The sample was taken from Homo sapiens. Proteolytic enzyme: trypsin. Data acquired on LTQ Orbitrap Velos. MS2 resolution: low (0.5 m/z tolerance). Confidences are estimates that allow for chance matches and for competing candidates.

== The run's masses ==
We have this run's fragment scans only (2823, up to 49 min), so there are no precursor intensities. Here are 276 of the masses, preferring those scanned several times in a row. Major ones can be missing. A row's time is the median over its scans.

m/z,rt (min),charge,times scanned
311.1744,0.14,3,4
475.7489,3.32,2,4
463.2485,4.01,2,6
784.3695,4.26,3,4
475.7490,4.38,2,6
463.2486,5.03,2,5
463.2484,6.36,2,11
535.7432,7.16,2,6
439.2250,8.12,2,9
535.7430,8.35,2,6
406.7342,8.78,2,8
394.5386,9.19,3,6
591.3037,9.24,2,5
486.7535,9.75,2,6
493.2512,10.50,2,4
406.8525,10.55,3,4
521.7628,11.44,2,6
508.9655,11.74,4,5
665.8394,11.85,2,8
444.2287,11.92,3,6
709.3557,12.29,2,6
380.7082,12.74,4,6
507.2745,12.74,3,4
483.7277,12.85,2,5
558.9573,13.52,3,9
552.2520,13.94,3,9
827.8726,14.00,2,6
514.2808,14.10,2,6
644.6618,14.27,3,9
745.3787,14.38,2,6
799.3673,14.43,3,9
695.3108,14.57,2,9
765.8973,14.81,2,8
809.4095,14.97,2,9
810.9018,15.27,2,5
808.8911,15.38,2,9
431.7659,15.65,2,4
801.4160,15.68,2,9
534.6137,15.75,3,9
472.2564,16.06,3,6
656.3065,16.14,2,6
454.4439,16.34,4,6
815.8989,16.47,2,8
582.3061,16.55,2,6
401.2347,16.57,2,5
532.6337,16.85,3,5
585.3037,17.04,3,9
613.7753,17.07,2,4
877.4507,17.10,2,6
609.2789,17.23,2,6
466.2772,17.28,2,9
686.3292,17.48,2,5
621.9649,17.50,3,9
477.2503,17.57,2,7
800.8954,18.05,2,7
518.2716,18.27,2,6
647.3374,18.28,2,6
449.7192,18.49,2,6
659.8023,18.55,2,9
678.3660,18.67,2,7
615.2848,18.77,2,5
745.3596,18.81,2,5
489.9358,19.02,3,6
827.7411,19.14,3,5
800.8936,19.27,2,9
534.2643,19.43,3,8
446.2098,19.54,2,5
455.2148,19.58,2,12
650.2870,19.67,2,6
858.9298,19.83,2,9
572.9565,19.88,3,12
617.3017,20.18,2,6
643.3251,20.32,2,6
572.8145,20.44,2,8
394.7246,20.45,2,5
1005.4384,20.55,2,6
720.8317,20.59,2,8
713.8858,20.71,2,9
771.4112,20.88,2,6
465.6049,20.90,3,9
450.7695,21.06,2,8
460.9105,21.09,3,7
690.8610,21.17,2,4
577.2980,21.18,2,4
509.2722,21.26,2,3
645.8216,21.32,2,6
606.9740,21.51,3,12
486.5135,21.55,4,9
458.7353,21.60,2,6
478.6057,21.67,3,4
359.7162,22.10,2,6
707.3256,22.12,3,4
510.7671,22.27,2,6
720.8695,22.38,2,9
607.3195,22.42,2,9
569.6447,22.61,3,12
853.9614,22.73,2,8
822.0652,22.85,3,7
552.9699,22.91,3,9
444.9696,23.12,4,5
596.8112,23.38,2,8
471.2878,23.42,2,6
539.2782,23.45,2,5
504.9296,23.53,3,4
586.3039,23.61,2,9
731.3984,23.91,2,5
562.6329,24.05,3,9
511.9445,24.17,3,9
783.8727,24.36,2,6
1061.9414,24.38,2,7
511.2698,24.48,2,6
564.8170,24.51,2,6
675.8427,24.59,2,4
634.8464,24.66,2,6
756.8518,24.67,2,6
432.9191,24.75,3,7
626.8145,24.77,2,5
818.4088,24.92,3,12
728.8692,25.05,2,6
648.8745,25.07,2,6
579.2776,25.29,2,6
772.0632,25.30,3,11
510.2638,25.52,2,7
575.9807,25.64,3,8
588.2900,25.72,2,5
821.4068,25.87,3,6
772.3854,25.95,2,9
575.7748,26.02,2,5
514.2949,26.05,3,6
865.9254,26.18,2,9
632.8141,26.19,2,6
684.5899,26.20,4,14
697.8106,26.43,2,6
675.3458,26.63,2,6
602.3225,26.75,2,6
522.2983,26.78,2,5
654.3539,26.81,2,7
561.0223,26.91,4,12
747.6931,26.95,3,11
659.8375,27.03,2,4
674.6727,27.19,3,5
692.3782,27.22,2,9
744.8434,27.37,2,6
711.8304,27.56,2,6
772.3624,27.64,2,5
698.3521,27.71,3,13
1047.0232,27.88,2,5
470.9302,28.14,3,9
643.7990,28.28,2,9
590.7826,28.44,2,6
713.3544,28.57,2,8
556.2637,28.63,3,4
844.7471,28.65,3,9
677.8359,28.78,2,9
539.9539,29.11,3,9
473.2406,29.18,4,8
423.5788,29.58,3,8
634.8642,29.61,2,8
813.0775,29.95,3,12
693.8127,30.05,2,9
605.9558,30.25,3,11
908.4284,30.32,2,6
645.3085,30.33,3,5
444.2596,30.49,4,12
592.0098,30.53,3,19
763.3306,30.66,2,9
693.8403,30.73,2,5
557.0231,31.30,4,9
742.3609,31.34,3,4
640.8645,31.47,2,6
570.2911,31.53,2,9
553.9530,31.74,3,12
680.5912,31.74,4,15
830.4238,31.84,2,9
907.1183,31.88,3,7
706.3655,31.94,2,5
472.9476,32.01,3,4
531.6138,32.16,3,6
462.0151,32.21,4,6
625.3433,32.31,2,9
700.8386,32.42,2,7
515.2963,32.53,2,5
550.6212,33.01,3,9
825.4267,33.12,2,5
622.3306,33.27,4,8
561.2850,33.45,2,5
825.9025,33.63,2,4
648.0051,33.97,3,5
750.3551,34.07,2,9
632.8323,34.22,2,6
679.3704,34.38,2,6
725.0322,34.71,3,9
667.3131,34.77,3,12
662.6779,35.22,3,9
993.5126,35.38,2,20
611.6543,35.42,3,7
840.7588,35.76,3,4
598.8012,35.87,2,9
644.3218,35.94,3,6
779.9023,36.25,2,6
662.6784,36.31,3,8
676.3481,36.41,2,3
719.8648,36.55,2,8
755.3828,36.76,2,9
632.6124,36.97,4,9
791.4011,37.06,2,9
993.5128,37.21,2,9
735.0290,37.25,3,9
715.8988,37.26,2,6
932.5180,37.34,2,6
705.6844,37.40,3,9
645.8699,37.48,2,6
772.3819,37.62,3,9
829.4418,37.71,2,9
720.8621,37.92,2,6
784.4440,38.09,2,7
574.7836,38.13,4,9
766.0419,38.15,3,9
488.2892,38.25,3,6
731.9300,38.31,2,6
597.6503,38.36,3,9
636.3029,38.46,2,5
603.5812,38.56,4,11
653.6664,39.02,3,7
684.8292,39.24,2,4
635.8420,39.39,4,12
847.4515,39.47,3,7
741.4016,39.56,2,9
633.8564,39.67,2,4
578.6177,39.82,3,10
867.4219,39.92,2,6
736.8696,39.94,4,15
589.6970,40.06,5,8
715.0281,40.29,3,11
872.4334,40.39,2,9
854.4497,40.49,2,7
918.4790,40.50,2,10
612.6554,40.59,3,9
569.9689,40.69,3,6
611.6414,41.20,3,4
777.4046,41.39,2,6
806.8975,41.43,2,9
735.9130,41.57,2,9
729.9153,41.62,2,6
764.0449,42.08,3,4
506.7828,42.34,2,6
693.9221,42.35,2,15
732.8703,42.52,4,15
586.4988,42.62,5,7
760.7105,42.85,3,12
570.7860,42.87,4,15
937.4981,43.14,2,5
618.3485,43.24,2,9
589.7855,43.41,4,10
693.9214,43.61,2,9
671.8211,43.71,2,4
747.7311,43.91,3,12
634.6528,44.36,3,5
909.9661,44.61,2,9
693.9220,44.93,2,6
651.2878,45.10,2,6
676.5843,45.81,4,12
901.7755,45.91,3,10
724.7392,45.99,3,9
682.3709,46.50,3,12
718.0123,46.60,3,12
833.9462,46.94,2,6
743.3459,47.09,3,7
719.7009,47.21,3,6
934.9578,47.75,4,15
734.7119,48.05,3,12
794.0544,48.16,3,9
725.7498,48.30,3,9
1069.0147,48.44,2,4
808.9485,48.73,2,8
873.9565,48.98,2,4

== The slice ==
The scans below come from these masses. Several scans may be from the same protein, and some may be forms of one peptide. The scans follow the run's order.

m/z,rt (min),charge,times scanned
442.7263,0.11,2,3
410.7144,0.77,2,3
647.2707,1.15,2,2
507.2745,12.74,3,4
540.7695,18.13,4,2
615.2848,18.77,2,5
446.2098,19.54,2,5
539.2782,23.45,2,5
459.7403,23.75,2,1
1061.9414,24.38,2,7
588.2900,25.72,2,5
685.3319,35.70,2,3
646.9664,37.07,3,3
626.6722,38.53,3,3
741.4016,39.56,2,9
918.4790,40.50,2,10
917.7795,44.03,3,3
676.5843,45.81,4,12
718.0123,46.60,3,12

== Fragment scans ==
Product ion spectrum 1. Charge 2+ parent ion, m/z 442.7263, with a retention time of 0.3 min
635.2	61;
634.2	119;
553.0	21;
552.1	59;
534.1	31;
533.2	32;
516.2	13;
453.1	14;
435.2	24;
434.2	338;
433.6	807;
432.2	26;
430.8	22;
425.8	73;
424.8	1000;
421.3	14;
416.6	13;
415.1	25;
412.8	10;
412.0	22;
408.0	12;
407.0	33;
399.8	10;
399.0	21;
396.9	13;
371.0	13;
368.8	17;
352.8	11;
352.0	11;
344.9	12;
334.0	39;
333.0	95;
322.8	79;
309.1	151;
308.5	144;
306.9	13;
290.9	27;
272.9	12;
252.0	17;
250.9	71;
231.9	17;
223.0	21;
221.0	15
Top hit: YSTTVTGR
Confidence in the match: confident, 98%
Marked peaks:
y3+ 333.0
y4+ 432.2
y5+ 533.2
y6+ 634.2
b2+ 250.9
b5+ 552.1
y4-NH3+ 415.1
y6-H2O++ 308.5
a2+ 223.0
precursor-H2O++ 433.6
b5+ 13C 553.0

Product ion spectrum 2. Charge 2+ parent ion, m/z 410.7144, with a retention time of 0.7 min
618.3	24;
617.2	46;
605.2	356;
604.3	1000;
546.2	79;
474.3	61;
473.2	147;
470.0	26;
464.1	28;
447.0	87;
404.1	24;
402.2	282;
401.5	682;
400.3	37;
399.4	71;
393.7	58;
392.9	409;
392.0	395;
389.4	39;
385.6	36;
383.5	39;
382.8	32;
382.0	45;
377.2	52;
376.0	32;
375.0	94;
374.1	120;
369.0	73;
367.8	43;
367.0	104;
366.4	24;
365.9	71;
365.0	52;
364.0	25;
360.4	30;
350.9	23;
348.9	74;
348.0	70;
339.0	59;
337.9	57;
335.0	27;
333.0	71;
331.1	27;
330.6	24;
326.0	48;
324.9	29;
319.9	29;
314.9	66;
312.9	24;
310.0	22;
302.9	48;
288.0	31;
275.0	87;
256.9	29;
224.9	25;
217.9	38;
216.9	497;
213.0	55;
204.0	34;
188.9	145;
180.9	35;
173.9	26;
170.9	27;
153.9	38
Top hit: SEMVVAGK
Confidence in the match: confident, 98%
Marked peaks:
y2+ 204.0
y3+ 275.0
y4+ 374.1
y5+ 473.2
y6+ 604.3
y7++ 367.0
b2+ 216.9
b3+ 348.0
b4+ 447.0
b5+ 546.2
b6+ 617.2
a2+ 188.9
precursor-H2O++ 401.5
y5+ 13C 474.3
y6+ 13C 605.2
b6+ 13C 618.3

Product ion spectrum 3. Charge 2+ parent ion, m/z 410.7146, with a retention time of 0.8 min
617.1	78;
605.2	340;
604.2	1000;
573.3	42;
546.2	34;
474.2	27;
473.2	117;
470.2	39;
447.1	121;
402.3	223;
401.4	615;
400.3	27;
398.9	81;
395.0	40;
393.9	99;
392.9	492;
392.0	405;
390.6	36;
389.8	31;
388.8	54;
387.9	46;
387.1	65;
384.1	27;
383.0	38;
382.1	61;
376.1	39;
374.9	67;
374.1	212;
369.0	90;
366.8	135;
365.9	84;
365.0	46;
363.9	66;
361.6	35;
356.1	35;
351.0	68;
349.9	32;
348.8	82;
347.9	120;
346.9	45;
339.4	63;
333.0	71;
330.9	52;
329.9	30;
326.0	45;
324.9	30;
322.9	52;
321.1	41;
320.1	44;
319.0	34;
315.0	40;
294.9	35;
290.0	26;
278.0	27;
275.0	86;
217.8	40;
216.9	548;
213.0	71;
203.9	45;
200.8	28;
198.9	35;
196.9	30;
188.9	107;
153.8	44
Same precursor as scan 2 and at about the same time. Recurring here: that scan's b4+, b5+, b6+, y2+, y3+, y4+, y5+ and y6+.
Top hit: SEMVVAGK
Confidence in the match: confident, 98%
Marked peaks:
y2+ 203.9
y3+ 275.0
y4+ 374.1
y5+ 473.2
y6+ 604.2
b2+ 216.9
b3+ 347.9
b4+ 447.1
b5+ 546.2
b6+ 617.1
b2-H2O+ 198.9
b3-H2O+ 329.9
a2+ 188.9
precursor-H2O++ 401.4
y4+ 13C 374.9
y5+ 13C 474.2
y6+ 13C 605.2

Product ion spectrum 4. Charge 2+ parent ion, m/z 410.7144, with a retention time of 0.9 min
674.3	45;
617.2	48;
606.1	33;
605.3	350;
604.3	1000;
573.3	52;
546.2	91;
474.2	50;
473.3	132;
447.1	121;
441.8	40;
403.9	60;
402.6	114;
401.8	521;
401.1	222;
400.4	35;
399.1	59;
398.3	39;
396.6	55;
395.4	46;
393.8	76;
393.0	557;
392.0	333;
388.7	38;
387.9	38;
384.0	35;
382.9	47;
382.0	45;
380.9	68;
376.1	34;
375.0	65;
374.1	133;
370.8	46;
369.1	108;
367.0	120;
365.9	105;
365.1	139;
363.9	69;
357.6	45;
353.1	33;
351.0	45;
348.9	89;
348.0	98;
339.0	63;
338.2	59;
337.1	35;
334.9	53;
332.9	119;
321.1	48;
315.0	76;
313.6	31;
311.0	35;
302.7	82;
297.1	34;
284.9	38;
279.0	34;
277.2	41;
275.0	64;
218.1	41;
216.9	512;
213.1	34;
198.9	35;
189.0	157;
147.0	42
Top hit: unidentified

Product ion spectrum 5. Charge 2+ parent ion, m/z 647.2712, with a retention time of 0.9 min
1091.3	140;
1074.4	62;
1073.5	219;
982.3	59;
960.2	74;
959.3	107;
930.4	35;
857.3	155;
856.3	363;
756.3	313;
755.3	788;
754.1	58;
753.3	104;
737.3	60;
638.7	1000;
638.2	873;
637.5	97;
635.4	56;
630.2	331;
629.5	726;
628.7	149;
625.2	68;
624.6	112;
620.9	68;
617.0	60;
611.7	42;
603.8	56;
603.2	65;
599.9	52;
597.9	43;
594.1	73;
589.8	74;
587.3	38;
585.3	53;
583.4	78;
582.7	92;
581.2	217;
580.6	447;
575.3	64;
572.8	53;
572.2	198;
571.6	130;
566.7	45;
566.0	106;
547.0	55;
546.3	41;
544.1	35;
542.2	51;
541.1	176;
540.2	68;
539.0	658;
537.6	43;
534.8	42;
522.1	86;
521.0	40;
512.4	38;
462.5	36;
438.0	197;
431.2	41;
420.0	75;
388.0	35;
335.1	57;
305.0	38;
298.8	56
Top hit: SHSTQTLTCNSD
Confidence in the match: confident, 99%
Marked peaks:
y3+ 335.1
y4+ 438.0
y5+ 539.0
y7+ 753.3
y9+ 982.3
y11++ 603.8
b5+ 541.1
b7+ 755.3
b8+ 856.3
b9+ 959.3
b10+ 1073.5
b11++ 580.6
y5-H2O+ 521.0
y5-NH3+ 522.1
b6-NH3+ 625.2
b7-H2O+ 737.3
precursor-H2O++ 638.2
y5+ 13C 540.2
b5+ 13C 542.2
y7+ 13C 754.1
b7+ 13C 756.3
b8+ 13C 857.3
b9+ 13C 960.2
b10+ 13C 1074.4

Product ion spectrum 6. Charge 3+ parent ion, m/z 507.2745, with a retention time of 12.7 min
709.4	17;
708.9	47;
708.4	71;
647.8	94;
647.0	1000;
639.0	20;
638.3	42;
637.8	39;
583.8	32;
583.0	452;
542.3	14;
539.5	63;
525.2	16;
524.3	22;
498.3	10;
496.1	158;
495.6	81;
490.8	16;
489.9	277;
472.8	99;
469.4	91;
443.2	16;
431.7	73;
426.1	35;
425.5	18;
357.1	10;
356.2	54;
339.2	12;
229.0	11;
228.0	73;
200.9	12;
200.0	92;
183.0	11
Top hit: NLQSVPHASASRPR
Confidence in the match: fairly confident, 90%
Marked peaks:
y9++ 489.9
y10++ 539.5
y11++ 583.0
y12++ 647.0
y12+++ 431.7
y13+++ 469.4
b2+ 228.0
b3+ 356.2
y12-H2O++ 637.8
b4-NH3+ 426.1
b5-H2O+ 524.3
a2+ 200.0
b3+ 13C 357.1

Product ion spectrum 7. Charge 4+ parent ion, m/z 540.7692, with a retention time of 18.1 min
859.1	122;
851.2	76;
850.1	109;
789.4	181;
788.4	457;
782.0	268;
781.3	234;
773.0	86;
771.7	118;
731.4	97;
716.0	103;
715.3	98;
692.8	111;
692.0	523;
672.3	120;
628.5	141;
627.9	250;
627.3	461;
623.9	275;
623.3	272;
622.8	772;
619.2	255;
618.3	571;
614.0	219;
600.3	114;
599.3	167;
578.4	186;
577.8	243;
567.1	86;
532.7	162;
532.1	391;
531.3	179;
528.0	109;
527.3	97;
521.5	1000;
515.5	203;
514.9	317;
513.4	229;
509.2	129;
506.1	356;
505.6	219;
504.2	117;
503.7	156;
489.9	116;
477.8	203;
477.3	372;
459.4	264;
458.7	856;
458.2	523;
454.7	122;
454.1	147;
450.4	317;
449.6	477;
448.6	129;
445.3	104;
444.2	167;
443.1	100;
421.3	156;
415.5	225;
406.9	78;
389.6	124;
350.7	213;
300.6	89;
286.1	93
Top hit: SEIQAALEEAEGALELEETK
Confidence in the match: tentative, 60%
Marked peaks:
y4+ 506.1
b4+ 458.2
b10++ 521.5

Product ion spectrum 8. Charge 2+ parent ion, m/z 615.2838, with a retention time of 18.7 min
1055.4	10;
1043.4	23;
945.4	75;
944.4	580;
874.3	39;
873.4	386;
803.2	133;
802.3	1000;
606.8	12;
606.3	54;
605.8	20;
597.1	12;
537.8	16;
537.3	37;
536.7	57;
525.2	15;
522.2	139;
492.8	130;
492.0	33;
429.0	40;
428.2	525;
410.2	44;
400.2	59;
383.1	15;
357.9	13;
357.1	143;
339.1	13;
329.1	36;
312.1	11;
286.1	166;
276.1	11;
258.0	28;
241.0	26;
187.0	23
Top hit: DAVAAPYCYTR
Confidence in the match: confident, 99%
Marked peaks:
y2+ 276.1
y6+ 802.3
y7+ 873.4
y8+ 944.4
y9+ 1043.4
y9++ 522.2
b2+ 187.0
b3+ 286.1
b4+ 357.1
b5+ 428.2
b10+ 1055.4
b4-H2O+ 339.1
b5-H2O+ 410.2
a4+ 329.1
a5+ 400.2
precursor-H2O++ 606.3
b4+ 13C 357.9
y6+ 13C 803.2
y7+ 13C 874.3
y8+ 13C 945.4

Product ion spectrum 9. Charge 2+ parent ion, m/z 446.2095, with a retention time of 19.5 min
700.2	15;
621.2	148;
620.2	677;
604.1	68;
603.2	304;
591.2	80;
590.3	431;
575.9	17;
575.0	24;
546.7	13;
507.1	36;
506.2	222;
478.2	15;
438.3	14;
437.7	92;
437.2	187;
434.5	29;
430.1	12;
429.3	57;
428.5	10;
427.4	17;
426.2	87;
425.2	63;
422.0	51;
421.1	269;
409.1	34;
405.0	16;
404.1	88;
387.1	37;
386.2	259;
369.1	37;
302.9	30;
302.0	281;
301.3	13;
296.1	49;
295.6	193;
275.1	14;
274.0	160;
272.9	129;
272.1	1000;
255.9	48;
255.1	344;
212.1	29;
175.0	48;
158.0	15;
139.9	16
Top hit: RDM(ox)GGSPR
Confidence in the match: leaning, 65%
Alternative assignments: RDMGGSP(ox)R [doubtful, 10%]
Marked peaks for the first candidate:
y1+ 175.0
y6+ 620.2
b2-NH3+ or y2-NH3+ 255.1
y2+ or b2+ 272.1
b6-NH3+ or y6-NH3+ 603.2
precursor-H2O++ 437.2
y6+ 13C 621.2

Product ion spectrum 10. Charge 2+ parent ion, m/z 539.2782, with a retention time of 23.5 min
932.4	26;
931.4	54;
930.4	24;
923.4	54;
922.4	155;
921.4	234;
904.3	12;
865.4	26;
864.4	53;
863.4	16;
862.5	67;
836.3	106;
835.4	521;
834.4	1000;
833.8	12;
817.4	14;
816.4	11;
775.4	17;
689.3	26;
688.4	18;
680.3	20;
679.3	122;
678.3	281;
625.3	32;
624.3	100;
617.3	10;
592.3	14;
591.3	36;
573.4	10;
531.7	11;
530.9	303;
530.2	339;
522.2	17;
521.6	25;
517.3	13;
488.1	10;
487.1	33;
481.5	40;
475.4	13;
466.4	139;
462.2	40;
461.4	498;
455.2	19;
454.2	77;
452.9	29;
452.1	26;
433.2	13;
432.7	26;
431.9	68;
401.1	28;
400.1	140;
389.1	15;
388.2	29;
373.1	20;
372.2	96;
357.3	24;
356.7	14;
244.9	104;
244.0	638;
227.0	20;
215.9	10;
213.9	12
Top hit: GVGWSHPLPQ
Confidence in the match: confident, 99%
Marked peaks:
y2+ 244.0
y3+ 357.3
y4+ 454.2
y5+ 591.3
y6+ 678.3
y7+ 864.4
y8+ 921.4
y8++ 461.4
b4+ 400.1
b5+ 487.1
b6+ 624.3
b8+ 834.4
b9+ 931.4
b9++ 466.4
y2-NH3+ 227.0
a4+ 372.2
precursor-H2O++ 530.2
b4+ 13C 401.1
y4+ 13C 455.2
b5+ 13C 488.1
y5+ 13C 592.3
b6+ 13C 625.3
y6+ 13C 679.3
b8+ 13C 835.4
y7+ 13C 865.4
y8+ 13C 922.4
b9+ 13C 932.4

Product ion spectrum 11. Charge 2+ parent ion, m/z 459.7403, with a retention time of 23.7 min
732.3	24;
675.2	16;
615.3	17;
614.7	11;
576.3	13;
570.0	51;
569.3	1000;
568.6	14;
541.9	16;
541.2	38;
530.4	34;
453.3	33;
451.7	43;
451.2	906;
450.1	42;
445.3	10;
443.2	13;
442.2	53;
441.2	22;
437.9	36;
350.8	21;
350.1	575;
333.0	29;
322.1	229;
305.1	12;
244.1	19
Top hit: WYPEVPK
Confidence in the match: fairly confident, 95%
Marked peaks:
y2+ 244.1
y5+ 569.3
y6+ 732.3
b2+ 350.1
b5+ 675.2
b2-NH3+ 333.0
a2+ 322.1
precursor-H2O++ 451.2

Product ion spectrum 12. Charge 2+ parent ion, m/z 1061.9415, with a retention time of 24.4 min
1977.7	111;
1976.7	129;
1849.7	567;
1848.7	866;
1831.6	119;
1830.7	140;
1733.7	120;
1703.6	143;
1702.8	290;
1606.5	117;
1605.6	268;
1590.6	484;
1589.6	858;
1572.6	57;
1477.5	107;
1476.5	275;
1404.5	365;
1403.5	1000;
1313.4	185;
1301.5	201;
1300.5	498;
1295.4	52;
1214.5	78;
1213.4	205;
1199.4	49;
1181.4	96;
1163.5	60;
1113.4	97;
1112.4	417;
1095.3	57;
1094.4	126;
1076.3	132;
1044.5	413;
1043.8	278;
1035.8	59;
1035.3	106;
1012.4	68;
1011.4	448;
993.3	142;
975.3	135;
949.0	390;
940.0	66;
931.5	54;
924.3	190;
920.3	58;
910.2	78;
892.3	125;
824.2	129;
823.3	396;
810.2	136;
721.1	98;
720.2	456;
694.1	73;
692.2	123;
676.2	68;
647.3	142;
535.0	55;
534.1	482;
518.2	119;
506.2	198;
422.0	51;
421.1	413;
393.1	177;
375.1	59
Top hit: (pyro)-QDGHLWCSTTSNYEQDQK
Confidence in the match: confident, 99%
Marked peaks:
y4+ 518.2
y5+ 647.3
y6+ 810.2
y7+ 924.3
y9+ 1112.4
y10+ 1213.4
y11+ 1300.5
y12+ 1403.5
y13+ 1589.6
y14+ 1702.8
y15++ 920.3
y16++ 949.0
b4+ 421.1
b5+ 534.1
b6+ 720.2
b7+ 823.3
b8+ 910.2
b11+ 1199.4
b12+ 1313.4
b13+ 1476.5
b14+ 1605.6
b15+ 1733.7
b16+ 1848.7
b17+ 1976.7
y13-NH3+ 1572.6
y16-H2O++ 940.0
b8-H2O+ 892.3
b9-H2O+ 993.3
b10-H2O+ 1094.4
b11-H2O+ 1181.4
b12-H2O+ 1295.4
b16-H2O+ 1830.7
a4+ 393.1
a5+ 506.2
a6+ 692.2
y8+ or b9+ 1011.4
b4+ 13C 422.0
b5+ 13C 535.0
b6+ 13C 721.1
b7+ 13C 824.2
y9+ 13C 1113.4
y10+ 13C 1214.5
y11+ 13C 1301.5
y12+ 13C 1404.5
b13+ 13C 1477.5
y13+ 13C 1590.6
b14+ 13C 1606.5
y14+ 13C 1703.6
b16+ 13C 1849.7
b17+ 13C 1977.7

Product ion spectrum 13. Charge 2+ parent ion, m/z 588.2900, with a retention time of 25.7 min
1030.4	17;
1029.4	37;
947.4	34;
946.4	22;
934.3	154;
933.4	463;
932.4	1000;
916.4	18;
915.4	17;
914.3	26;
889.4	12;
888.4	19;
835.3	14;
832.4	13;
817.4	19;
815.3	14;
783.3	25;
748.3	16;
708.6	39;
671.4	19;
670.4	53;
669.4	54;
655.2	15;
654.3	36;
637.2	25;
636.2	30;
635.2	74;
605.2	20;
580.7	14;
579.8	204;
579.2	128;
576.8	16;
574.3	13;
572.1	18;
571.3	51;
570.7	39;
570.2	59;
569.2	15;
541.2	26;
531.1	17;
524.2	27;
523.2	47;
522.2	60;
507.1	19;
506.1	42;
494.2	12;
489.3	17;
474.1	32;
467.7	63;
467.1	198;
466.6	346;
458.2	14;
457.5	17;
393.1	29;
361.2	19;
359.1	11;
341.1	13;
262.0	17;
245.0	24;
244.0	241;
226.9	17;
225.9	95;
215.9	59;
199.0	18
Top hit: NEPSILEMSR
Confidence in the match: confident, 99%
Marked peaks:
y3+ 393.1
y4+ 522.2
y5+ 635.2
y8+ 932.4
y8++ 466.6
b2+ 244.0
b5+ 541.2
b6+ 654.3
b7+ 783.3
b8+ 914.3
b2-H2O+ 225.9
precursor-H2O++ 579.2
b6+ 13C 655.2
y8+ 13C 933.4

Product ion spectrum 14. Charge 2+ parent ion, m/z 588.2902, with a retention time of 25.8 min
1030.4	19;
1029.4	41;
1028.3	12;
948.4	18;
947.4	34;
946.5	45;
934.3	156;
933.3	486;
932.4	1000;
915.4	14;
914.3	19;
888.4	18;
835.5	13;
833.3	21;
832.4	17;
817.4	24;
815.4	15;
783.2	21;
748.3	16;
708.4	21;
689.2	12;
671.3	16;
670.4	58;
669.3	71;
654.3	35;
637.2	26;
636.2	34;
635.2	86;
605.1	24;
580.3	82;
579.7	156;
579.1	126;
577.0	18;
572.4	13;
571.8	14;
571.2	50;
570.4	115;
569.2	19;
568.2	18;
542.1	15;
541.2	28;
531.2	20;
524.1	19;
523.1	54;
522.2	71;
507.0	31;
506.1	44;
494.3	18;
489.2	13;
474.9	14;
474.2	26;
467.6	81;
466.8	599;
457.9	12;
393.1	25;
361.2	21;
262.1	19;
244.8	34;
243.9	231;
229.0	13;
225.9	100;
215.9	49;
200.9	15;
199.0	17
Same precursor as scan 13 and at about the same time. Recurring here: scan 13's b5+, b6+, b7+, y3+, y4+, y5+, y8+ and y8++.
Top hit: NEPSILEMSR
Confidence in the match: confident, 99%
Marked peaks:
y2+ 262.1
y3+ 393.1
y4+ 522.2
y5+ 635.2
y8+ 932.4
y8++ 466.8
y9++ 531.2
b2+ 243.9
b5+ 541.2
b6+ 654.3
b7+ 783.2
y7-H2O+ 817.4
b2-H2O+ 225.9
a2+ 215.9
precursor-H2O++ 579.1
y8+ 13C 933.3

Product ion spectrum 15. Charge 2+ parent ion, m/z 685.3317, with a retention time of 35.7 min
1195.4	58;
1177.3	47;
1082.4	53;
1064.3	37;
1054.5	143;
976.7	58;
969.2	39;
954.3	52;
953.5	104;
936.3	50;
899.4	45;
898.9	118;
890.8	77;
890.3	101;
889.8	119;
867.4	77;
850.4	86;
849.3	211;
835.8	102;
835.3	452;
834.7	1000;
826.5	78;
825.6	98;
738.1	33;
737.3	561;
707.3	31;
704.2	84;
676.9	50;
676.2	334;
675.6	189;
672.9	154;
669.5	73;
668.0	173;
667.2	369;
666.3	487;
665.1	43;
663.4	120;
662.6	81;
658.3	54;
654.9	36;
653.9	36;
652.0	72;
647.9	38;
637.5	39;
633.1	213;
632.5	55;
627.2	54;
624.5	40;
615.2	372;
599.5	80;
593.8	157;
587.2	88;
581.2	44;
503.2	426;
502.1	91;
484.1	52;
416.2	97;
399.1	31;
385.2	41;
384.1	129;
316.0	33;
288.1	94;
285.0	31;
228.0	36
Top hit: EWTCIAYSQLR
Confidence in the match: confident, 99%
Marked peaks:
y2+ 288.1
y3+ 416.2
y4+ 503.2
y5+ 666.3
y6+ 737.3
y7+ 850.4
y8+ 953.5
y9+ 1054.5
b2+ 316.0
b5+ 633.1
b6+ 704.2
b7+ 867.4
b9+ 1082.4
b10+ 1195.4
b3-H2O+ 399.1
b4-H2O+ 502.1
b5-H2O+ 615.2
b7-H2O+ 849.3
b9-H2O+ 1064.3
precursor-H2O++ 676.2
y6+ 13C 738.1

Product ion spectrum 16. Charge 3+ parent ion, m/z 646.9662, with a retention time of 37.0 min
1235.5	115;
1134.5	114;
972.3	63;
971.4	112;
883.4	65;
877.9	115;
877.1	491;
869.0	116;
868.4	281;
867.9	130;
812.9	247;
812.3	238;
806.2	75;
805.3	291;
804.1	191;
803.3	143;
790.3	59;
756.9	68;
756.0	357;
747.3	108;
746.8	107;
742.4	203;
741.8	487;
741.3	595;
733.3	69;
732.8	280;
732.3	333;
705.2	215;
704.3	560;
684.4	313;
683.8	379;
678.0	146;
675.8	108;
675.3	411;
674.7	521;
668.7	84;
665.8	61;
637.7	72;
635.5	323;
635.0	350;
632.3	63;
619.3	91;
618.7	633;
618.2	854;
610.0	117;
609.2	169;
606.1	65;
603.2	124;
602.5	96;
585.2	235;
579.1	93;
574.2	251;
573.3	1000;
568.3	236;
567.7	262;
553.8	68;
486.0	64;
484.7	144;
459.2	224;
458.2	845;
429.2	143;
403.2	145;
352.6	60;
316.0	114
Top hit: DAEIRPWCYTMDPSVR
Confidence in the match: confident, 99%
Marked peaks:
y4+ 458.2
y5+ 573.3
y6+ 704.3
y6++ 352.6
y7+ 805.3
y7++ 403.2
y8++ 484.7
y11++ 678.0
y12++ 756.0
y13++ 812.3
y14++ 877.1
b3+ 316.0
b4+ 429.2
b7+ 868.4
b8+ 971.4
b8++ 486.0
b9+ 1134.5
b9++ 567.7
b10+ 1235.5
b10++ 618.2
b11++ 683.8
b12++ 741.3
b13++ 790.3
y12-H2O++ 746.8
y13-H2O++ 803.3
y14-H2O++ 867.9
b11-H2O++ 674.7
b12-H2O++ 732.3
b5+ or y14+++ 585.2
y4+ 13C 459.2
y5+ 13C 574.2
y6+ 13C 705.2
y7+ 13C 806.2
b8+ 13C 972.3

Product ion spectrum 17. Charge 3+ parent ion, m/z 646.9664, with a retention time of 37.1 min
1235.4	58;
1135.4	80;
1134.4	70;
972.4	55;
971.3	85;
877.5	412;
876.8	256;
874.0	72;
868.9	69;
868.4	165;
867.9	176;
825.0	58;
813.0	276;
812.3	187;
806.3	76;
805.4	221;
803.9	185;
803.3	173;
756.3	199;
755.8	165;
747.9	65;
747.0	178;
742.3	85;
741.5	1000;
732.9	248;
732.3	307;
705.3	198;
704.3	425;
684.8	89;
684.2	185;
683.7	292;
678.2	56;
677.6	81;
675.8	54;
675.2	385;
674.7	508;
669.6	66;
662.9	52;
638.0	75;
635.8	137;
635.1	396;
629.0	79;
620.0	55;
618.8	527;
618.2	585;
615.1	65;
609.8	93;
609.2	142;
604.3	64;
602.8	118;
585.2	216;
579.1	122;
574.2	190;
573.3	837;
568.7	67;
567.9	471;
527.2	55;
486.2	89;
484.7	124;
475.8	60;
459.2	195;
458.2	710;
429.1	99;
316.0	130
Same precursor as scan 16 and at about the same time. Shared peaks include that scan's y5+, y6+, y7+, y8++, y11++, y12++, y13++ and y14++.
Top hit: DAEIRPWCYTMDPSVR
Confidence in the match: confident, 99%
Marked peaks:
y4+ 458.2
y5+ 573.3
y6+ 704.3
y7+ 805.4
y8++ 484.7
y11++ 677.6
y12++ 756.3
y13++ 812.3
y14++ 876.8
b3+ 316.0
b4+ 429.1
b5+ 585.2
b7+ 868.4
b8+ 971.3
b8++ 486.2
b9+ 1134.4
b9++ 567.9
b10+ 1235.4
b10++ 618.2
b11++ 683.7
b12++ 741.5
y8-H2O++ 475.8
y9-H2O++ 527.2
y12-H2O++ 747.0
y13-H2O++ 803.3
y14-H2O++ 867.9
b11-H2O++ 674.7
b12-H2O++ 732.3
b15-H2O++ 874.0
y4+ 13C 459.2
y5+ 13C 574.2
y6+ 13C 705.3
y7+ 13C 806.3
b8+ 13C 972.4

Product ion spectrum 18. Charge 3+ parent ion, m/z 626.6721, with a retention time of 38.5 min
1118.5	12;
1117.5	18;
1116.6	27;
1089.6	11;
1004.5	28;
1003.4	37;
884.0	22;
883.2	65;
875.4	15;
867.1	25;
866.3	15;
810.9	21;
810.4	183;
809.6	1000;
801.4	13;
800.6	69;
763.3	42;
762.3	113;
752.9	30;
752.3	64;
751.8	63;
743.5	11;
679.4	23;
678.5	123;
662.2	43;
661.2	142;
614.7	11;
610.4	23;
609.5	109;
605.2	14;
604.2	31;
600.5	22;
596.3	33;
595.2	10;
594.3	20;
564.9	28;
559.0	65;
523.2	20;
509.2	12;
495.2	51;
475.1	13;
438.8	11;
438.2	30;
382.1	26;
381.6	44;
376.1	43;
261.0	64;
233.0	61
Top hit: YPTLWTEQVKSRQNK
Confidence in the match: leaning, 80%
Marked peaks:
y9+ 1116.6
y9++ 559.0
y10++ 609.5
b4+ 475.1
b5+ 661.2
b6+ 762.3
a2+ 233.0
y13++ or b13++ 809.6
b5+ 13C 662.2
b6+ 13C 763.3
y9+ 13C 1117.5

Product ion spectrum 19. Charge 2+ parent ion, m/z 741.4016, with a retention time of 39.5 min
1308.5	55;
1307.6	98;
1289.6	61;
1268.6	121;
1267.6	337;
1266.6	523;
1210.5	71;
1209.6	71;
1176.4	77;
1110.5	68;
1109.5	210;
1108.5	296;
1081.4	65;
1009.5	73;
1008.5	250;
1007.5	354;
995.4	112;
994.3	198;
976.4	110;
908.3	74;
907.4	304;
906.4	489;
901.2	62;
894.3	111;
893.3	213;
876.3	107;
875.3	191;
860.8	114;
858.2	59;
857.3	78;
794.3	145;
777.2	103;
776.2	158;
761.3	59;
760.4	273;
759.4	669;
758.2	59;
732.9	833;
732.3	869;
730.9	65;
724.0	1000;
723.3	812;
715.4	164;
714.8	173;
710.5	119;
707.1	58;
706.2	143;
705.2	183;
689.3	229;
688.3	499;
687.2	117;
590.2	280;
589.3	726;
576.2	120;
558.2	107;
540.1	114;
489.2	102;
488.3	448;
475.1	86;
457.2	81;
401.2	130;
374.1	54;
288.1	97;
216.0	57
Top hit: SQGTTTFAVTSILR
Confidence in the match: confident, 99%
Marked peaks:
y2+ 288.1
y3+ 401.2
y4+ 488.3
y5+ 589.3
y6+ 688.3
y7+ 759.4
y8+ 906.4
y9+ 1007.5
y10+ 1108.5
y11+ 1209.6
y12+ 1266.6
b2+ 216.0
b4+ 374.1
b5+ 475.1
b6+ 576.2
b7+ 723.3
b8+ 794.3
b9+ 893.3
b10+ 994.3
b11+ 1081.4
b13+ 1307.6
b5-H2O+ 457.2
b6-H2O+ 558.2
b7-H2O+ 705.2
b8-H2O+ 776.2
b9-H2O+ 875.3
b10-H2O+ 976.4
b12-H2O+ 1176.4
b13-H2O+ 1289.6
precursor-H2O++ 732.3
y4+ 13C 489.2
y5+ 13C 590.2
y6+ 13C 689.3
y7+ 13C 760.4
b8-H2O+ 13C 777.2
b9+ 13C 894.3
y8+ 13C 907.4
b10+ 13C 995.4
y9+ 13C 1008.5
y10+ 13C 1109.5
y12+ 13C 1267.6
b13+ 13C 1308.5

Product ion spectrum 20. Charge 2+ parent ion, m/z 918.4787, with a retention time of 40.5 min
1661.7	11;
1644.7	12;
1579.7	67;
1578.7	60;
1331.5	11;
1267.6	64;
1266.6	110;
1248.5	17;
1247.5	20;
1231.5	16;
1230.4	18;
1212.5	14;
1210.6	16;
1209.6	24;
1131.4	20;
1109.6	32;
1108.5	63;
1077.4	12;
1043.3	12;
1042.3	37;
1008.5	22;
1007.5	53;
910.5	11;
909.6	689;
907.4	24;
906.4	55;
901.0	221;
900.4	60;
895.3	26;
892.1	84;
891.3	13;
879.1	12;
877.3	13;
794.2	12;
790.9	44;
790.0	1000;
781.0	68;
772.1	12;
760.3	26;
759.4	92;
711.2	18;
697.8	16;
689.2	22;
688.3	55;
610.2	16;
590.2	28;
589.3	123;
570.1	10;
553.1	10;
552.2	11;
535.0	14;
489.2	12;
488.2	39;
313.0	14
Against scan 19, the neutral mass is about 354.15 Da heavier. Shared peaks include that scan's y5+, y6+, y7+, y8+, y9+, y10+, y11+ and y12+. Shifted by that mass: scan 19's b2+ to 570.1 (b5+ here), b7+ to 1077.4 (b10+ here), b9+ to 1247.5 (b12+ here), b13+ to 1661.7 (b16+ here).
Top hit: QEPSQGTTTFAVTSILR
Confidence in the match: confident, 99%
Marked peaks:
y4+ 488.2
y5+ 589.3
y6+ 688.3
y7+ 759.4
y8+ 906.4
y9+ 1007.5
y10+ 1108.5
y11+ 1209.6
y12+ 1266.6
y15+ 1578.7
y15++ 790.0
b5+ 570.1
b10+ 1077.4
b12+ 1247.5
b16+ 1661.7
y15-H2O++ 781.0
b5-H2O+ 552.2
b6-NH3+ 610.2
b7-NH3+ 711.2
precursor-H2O++ 909.6
y4+ 13C 489.2
y5+ 13C 590.2
y6+ 13C 689.2
y7+ 13C 760.3
y8+ 13C 907.4
y9+ 13C 1008.5
y10+ 13C 1109.6
y11+ 13C 1210.6
b12+ 13C 1248.5
y12+ 13C 1267.6
y15+ 13C 1579.7

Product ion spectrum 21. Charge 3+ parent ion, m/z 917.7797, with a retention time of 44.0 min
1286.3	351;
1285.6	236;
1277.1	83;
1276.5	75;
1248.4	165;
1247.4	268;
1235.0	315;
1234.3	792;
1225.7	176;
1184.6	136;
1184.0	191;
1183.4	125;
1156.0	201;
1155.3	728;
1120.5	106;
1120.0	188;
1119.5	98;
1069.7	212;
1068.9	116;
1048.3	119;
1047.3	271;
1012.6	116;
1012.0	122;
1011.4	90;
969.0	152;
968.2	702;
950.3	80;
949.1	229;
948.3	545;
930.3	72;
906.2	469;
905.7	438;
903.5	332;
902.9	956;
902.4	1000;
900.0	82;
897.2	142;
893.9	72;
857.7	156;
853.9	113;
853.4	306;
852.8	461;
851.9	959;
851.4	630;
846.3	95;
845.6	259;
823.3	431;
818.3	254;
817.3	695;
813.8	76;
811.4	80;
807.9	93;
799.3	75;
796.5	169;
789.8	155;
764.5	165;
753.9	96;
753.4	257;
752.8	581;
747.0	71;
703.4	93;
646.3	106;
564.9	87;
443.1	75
Top hit: TVDKSTGKPTLYNVSLVMSDTAGTCY
Confidence in the match: confident, 99%
Marked peaks:
y4+ 443.1
y9+ 948.3
y10+ 1047.3
y12+ 1247.4
y24+++ 851.4
b11++ 564.9
b12++ 646.3
b13++ 703.4
b14++ 752.8
b15++ 796.5
b16++ 853.4
b17++ 902.4
b18++ 968.2
b19++ 1012.0
b20++ 1068.9
b21++ 1120.0
b21+++ 747.0
b22++ 1155.3
b23++ 1184.0
b24++ 1234.3
b24+++ 823.3
b25++ 1285.6
b25+++ 857.7
y9-H2O+ 930.3
y8+ or b8+ 817.3
y9+ 13C 949.1
y10+ 13C 1048.3
y12+ 13C 1248.4

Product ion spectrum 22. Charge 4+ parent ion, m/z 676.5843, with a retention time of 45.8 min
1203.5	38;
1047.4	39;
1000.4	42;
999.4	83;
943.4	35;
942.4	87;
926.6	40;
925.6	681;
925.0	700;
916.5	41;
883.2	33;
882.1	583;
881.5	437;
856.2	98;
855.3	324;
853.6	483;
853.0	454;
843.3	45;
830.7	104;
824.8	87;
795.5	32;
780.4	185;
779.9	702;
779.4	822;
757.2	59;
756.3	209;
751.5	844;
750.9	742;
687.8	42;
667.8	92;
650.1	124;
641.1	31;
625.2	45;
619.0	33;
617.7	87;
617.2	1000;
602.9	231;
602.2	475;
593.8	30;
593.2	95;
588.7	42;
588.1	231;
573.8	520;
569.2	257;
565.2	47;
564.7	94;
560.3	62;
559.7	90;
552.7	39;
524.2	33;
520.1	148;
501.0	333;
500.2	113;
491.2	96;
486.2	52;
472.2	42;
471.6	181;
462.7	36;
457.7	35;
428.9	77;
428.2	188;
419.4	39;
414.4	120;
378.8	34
Top hit: DVSHGEMVSGFGPIYNYKDTIVFK
Confidence in the match: fairly confident, 90%
Marked peaks:
y12++ 750.9
y12+++ 501.0
y13++ 779.4
y13+++ 520.1
y14++ 853.0
y14+++ 569.2
y15++ 881.5
y15+++ 588.1
y16++ 925.0
y16+++ 617.2
y22+++ 830.7
b6+ 625.2
b7+ 756.3
b7++ 378.8
b8+ 855.3
b8++ 428.2
b9+ 942.4
b9++ 471.6
b10+ 999.4
b10++ 500.2
b11++ 573.8
b12+ 1203.5
b12++ 602.2
b12-H2O++ 593.2
b7+ 13C 757.2
b8+ 13C 856.2
b9+ 13C 943.4
b10+ 13C 1000.4

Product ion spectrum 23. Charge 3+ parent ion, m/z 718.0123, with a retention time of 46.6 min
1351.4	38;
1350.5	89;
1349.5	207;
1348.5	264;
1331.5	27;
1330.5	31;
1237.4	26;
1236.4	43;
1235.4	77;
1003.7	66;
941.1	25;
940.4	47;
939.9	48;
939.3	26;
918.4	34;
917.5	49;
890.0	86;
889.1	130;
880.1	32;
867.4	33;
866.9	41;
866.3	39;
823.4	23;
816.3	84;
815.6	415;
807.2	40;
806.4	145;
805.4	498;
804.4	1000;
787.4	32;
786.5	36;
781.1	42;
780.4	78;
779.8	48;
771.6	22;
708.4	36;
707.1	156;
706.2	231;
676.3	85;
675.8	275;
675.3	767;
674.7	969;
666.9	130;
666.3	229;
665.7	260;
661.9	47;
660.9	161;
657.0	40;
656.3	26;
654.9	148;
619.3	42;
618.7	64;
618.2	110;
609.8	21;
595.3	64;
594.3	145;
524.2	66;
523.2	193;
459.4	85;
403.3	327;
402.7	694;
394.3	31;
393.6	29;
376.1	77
Top hit: GDTFSCMVGHEALPLAFTQK
Confidence in the match: confident, 99%
Marked peaks:
y3+ 376.1
y4+ 523.2
y5+ 594.3
y7+ 804.4
y7++ 402.7
y8+ 917.5
y8++ 459.4
y12++ 656.3
y13++ 706.2
y16++ 866.3
y18+++ 660.9
b12+ 1235.4
b12++ 618.2
b13+ 1348.5
b13++ 674.7
b15++ 779.8
b16++ 815.6
b17++ 889.1
y7-H2O+ 786.5
b13-H2O+ 1330.5
b13-H2O++ 665.7
y4+ 13C 524.2
y5+ 13C 595.3
y7+ 13C 805.4
y8+ 13C 918.4
b12+ 13C 1236.4
b13-H2O+ 13C 1331.5
b13+ 13C 1349.5

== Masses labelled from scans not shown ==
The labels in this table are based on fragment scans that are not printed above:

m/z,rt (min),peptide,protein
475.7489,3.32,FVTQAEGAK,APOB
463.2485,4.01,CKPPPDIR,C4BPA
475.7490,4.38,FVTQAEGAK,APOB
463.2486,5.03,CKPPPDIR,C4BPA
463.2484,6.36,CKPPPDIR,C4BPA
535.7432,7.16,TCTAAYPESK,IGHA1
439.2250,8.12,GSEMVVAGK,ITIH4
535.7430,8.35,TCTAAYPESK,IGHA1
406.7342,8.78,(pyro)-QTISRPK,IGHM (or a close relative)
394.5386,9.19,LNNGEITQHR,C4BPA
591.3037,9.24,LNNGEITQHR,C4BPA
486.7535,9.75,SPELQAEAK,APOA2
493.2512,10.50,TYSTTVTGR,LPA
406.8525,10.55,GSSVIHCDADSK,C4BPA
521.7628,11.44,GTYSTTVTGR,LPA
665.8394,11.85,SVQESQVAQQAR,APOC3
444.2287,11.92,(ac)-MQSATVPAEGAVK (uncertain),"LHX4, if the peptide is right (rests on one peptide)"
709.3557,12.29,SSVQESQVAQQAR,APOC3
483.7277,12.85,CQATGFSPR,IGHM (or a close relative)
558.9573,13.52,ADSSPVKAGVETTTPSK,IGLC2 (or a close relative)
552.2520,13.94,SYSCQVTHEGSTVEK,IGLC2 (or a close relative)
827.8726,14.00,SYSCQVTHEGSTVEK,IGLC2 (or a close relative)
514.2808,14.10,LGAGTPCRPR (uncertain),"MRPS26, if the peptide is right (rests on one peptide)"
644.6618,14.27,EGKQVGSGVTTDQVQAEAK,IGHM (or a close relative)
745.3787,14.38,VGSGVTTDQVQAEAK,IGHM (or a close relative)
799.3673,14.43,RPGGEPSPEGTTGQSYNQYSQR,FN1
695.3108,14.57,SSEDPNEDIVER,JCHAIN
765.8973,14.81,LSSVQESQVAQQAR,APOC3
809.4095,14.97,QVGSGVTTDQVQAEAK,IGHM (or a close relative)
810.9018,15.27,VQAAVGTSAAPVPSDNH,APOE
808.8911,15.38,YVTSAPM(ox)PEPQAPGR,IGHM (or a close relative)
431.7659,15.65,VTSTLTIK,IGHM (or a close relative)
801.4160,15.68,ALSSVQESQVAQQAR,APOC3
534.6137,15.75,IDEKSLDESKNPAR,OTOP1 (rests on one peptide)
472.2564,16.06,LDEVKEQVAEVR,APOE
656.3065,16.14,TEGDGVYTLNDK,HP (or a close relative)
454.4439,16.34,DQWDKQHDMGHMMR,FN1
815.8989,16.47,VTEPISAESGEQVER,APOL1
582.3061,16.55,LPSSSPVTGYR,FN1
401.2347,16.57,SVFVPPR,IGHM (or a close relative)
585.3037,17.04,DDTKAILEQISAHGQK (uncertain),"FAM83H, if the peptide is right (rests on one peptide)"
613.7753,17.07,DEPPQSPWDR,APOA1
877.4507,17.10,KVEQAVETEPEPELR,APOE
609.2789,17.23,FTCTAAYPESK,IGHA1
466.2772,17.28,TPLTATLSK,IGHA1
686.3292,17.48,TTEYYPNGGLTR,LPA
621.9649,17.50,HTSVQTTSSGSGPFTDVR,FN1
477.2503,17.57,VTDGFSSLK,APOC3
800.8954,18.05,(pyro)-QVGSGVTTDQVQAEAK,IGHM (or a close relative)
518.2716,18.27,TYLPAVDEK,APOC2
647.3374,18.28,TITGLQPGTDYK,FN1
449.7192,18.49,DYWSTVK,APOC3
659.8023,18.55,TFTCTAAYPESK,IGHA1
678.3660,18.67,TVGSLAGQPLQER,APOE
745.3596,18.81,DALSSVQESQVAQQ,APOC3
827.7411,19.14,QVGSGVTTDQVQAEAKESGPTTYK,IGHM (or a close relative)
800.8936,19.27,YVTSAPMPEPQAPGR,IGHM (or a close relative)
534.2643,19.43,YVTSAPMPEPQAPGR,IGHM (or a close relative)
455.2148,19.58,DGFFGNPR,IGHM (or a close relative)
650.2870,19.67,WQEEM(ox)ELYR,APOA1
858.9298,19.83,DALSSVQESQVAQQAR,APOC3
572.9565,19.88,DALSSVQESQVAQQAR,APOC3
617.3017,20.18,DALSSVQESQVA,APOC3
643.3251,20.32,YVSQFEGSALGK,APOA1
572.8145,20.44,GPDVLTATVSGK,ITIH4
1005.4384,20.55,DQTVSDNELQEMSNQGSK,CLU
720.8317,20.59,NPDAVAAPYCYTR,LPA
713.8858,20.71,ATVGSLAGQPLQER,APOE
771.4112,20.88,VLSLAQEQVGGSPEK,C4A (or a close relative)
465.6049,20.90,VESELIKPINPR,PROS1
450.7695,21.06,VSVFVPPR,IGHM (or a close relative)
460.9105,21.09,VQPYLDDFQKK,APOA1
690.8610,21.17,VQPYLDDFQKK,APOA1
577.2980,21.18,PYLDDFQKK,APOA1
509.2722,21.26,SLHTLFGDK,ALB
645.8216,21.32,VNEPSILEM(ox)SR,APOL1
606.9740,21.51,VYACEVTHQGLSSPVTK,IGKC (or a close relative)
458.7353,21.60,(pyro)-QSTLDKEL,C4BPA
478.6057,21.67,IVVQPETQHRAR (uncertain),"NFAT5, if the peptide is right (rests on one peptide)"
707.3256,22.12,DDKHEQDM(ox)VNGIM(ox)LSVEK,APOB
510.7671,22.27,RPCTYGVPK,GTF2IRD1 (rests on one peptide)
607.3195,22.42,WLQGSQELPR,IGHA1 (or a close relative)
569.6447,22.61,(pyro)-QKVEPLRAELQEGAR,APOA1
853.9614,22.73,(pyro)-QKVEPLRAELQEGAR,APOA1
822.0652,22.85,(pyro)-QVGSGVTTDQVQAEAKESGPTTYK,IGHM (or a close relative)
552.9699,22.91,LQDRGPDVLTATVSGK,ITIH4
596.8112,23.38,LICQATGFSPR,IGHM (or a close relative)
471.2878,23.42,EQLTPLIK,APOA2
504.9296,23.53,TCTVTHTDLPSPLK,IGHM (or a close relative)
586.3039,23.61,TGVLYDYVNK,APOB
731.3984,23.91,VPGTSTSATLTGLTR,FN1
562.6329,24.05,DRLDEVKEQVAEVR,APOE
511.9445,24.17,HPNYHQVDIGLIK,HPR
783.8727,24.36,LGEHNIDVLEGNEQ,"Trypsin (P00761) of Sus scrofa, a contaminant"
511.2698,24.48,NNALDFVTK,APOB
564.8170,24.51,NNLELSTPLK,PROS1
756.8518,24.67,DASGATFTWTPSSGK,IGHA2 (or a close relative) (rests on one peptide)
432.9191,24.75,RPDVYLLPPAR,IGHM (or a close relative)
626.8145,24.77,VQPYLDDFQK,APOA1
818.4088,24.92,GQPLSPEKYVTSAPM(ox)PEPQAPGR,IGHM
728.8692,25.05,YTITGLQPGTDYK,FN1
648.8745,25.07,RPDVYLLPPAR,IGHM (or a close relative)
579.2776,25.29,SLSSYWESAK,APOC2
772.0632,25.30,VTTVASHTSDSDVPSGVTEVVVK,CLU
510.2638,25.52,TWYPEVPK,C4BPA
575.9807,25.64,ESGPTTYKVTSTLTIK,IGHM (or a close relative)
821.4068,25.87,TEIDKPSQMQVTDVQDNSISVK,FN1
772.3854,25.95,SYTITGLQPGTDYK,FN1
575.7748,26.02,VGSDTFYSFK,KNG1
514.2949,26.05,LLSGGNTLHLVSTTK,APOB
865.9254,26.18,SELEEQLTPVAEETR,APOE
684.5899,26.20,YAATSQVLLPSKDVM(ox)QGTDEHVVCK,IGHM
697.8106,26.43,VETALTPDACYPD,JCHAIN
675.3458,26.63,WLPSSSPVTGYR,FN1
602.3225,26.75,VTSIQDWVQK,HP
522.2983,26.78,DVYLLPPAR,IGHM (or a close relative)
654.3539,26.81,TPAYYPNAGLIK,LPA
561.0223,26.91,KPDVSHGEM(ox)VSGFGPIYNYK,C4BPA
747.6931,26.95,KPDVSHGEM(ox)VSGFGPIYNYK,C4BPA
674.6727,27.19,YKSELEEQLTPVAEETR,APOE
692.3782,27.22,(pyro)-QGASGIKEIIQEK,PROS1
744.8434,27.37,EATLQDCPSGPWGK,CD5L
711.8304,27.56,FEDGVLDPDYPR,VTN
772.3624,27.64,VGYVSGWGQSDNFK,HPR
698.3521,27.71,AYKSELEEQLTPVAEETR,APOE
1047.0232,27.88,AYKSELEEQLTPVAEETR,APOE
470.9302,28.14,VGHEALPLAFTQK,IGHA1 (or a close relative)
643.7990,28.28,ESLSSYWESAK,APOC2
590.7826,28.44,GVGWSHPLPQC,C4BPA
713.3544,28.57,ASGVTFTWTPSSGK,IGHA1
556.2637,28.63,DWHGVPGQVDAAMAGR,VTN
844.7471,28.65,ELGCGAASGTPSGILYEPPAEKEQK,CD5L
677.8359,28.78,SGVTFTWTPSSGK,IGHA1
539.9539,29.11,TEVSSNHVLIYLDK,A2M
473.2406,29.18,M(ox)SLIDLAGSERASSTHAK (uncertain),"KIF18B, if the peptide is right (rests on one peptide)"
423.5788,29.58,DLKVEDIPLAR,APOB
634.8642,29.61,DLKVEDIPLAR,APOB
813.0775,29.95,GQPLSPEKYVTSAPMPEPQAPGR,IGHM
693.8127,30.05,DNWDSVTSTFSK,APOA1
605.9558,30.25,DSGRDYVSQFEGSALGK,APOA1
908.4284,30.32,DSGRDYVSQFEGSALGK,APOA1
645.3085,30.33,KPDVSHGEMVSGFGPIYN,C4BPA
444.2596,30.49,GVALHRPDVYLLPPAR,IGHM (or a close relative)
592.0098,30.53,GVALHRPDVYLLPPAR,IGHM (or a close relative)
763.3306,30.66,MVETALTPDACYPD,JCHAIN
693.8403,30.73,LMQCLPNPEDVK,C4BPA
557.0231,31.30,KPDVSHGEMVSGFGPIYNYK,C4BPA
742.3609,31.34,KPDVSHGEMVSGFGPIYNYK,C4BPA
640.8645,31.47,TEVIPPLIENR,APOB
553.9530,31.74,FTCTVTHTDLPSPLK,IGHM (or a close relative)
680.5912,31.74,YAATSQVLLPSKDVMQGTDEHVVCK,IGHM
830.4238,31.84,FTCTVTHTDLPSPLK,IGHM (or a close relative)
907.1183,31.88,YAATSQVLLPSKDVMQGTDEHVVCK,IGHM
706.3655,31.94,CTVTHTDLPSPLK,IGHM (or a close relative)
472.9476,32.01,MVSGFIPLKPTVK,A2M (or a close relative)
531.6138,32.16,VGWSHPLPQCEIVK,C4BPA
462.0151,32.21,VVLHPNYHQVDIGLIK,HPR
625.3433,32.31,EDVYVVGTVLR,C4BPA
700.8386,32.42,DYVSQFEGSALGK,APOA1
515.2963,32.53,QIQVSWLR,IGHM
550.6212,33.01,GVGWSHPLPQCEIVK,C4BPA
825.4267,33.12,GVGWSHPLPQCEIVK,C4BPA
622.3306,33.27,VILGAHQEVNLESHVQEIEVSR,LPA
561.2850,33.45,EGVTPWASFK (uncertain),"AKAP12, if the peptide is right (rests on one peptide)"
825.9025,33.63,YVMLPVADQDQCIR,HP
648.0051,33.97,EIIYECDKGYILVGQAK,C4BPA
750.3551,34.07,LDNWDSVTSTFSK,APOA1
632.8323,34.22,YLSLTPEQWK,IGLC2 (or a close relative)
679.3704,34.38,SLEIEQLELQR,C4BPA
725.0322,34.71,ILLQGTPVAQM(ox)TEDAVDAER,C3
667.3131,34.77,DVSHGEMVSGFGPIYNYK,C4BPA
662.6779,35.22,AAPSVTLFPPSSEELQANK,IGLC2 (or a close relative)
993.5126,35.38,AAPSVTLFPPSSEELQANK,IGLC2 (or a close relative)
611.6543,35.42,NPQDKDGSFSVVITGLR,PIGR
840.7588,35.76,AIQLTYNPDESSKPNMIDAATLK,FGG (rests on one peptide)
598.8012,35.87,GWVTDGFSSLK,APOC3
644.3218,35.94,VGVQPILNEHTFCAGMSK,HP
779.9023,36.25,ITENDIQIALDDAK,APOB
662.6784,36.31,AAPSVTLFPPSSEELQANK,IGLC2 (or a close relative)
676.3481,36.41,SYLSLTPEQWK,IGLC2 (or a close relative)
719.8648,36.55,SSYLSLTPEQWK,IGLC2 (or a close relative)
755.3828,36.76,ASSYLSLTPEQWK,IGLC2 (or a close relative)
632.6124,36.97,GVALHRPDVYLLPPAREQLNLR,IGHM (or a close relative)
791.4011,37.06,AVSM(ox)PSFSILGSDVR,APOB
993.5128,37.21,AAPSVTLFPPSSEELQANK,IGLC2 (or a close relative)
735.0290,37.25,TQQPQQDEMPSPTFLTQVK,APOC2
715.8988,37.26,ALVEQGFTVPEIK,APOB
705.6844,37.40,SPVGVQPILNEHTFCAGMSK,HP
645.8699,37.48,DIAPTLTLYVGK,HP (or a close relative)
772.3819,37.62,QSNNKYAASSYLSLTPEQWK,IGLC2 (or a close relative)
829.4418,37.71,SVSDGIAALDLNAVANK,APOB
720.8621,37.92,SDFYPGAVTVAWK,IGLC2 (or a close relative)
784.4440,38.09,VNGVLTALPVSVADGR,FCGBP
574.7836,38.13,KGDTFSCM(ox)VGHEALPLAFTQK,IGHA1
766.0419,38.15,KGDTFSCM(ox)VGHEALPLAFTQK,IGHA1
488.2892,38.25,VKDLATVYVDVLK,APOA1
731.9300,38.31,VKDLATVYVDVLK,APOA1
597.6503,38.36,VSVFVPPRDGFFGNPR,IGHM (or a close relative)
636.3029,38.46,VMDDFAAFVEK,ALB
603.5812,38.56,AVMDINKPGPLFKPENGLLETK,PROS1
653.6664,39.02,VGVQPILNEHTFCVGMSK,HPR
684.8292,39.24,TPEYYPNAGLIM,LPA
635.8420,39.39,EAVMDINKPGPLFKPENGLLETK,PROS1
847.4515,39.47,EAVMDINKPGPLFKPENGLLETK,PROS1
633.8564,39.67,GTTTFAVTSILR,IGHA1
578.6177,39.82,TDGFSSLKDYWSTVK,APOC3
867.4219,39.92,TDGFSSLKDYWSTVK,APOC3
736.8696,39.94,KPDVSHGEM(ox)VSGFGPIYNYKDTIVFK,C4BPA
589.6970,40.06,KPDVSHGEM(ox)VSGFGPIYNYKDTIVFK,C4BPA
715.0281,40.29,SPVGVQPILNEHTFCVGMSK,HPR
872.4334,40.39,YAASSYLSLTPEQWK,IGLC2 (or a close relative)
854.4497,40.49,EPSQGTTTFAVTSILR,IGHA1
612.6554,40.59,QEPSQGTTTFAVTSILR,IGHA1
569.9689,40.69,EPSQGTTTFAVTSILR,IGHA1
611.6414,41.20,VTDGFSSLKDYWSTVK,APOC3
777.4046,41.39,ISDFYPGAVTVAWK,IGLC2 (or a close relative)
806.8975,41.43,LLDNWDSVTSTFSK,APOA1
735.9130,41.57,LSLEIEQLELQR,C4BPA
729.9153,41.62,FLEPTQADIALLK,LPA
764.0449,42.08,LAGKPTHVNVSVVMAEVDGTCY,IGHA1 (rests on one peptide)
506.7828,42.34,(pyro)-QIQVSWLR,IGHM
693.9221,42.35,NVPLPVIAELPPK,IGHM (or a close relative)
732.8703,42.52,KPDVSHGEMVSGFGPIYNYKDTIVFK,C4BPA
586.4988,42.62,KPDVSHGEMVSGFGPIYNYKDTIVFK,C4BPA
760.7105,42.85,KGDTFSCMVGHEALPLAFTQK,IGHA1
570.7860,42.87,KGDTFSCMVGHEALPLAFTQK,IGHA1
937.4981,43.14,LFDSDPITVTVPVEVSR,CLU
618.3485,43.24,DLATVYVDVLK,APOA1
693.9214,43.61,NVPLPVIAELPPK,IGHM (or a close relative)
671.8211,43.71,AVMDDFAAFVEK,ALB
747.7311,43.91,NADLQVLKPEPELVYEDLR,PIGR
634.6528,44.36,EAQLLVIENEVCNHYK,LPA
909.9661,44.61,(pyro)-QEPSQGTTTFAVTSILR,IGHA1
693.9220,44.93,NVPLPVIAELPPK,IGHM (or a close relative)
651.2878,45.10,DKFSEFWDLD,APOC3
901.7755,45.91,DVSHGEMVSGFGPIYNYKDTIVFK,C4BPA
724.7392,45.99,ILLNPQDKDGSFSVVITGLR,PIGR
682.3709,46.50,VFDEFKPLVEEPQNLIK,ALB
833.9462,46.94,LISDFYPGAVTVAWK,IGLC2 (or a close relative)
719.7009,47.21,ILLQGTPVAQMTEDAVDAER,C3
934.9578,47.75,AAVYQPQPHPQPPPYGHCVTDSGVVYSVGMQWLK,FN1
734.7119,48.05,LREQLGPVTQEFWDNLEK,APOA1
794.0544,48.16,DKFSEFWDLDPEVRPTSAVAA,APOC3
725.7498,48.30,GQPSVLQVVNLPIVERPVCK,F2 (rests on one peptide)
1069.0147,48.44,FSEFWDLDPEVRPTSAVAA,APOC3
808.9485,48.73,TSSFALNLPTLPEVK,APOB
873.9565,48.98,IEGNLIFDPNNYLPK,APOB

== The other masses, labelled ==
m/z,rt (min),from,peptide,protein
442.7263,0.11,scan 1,YSTTVTGR,LPA
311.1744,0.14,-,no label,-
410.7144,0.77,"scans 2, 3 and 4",SEMVVAGK,ITIH4
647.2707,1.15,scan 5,SHSTQTLTCNSD,C4BPA
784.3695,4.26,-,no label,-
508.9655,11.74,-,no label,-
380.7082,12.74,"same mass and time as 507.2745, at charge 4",NLQSVPHASASRPR,APOL1
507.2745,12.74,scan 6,NLQSVPHASASRPR,APOL1
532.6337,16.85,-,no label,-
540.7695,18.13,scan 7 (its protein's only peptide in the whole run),SEIQAALEEAEGALELEETK (uncertain),"MYH7B, if the peptide is right (rests on one peptide)"
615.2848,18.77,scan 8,DAVAAPYCYTR,LPA
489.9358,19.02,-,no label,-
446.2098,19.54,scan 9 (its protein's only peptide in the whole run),RDM(ox)GGSPR (uncertain),"SEMA6C, if the peptide is right (rests on one peptide)"
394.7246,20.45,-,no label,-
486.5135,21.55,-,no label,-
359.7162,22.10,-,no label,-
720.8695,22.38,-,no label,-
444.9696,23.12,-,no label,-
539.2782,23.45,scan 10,GVGWSHPLPQ,C4BPA
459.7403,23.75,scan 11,WYPEVPK,C4BPA
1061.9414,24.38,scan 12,(pyro)-QDGHLWCSTTSNYEQDQK,FN1
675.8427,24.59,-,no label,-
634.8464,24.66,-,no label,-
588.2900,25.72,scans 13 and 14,NEPSILEMSR,APOL1
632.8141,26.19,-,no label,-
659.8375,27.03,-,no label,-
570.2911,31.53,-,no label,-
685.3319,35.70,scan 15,EWTCIAYSQLR,FN1
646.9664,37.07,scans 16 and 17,DAEIRPWCYTMDPSVR,LPA
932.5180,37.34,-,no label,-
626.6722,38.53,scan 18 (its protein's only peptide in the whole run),YPTLWTEQVKSRQNK (uncertain),"SMOC2, if the peptide is right (rests on one peptide)"
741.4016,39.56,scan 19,SQGTTTFAVTSILR,IGHA1
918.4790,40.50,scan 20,QEPSQGTTTFAVTSILR,IGHA1
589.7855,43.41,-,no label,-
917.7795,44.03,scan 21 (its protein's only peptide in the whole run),TVDKSTGKPTLYNVSLVMSDTAGTCY,Immunoglobulin mu heavy chain (P0DOX6) (rests on one peptide)
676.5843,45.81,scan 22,DVSHGEMVSGFGPIYNYKDTIVFK,C4BPA
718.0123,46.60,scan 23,GDTFSCMVGHEALPLAFTQK,IGHA1
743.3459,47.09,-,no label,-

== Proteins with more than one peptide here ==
- Scans 1, 8, 16 and 17: 3 peptides of Apolipoprotein(a) (LPA, P08519). These scans cover residues 40-47, 81-91 and 1107-1122 of its 2040 residues.
- Scans 5, 10, 11 and 22: 4 peptides of C4b-binding protein alpha chain (C4BPA, P04003). These scans cover residues 88-99, 160-169, 243-266 and 531-537 of its 597 residues.
- Scans 6, 13 and 14: 2 peptides of Apolipoprotein L1 (APOL1, O14791). These scans cover residues 292-305 and 322-331 of its 398 residues.
- Scans 12 and 15: 2 peptides of Fibronectin (FN1, P02751). These scans cover residues 380-397 and 505-515 of its 2477 residues.
- Scans 19, 20 and 23: 3 peptides of Immunoglobulin heavy constant alpha 1 (IGHA1, P01876). These scans cover residues 283-299 and 308-327 of its 398 residues.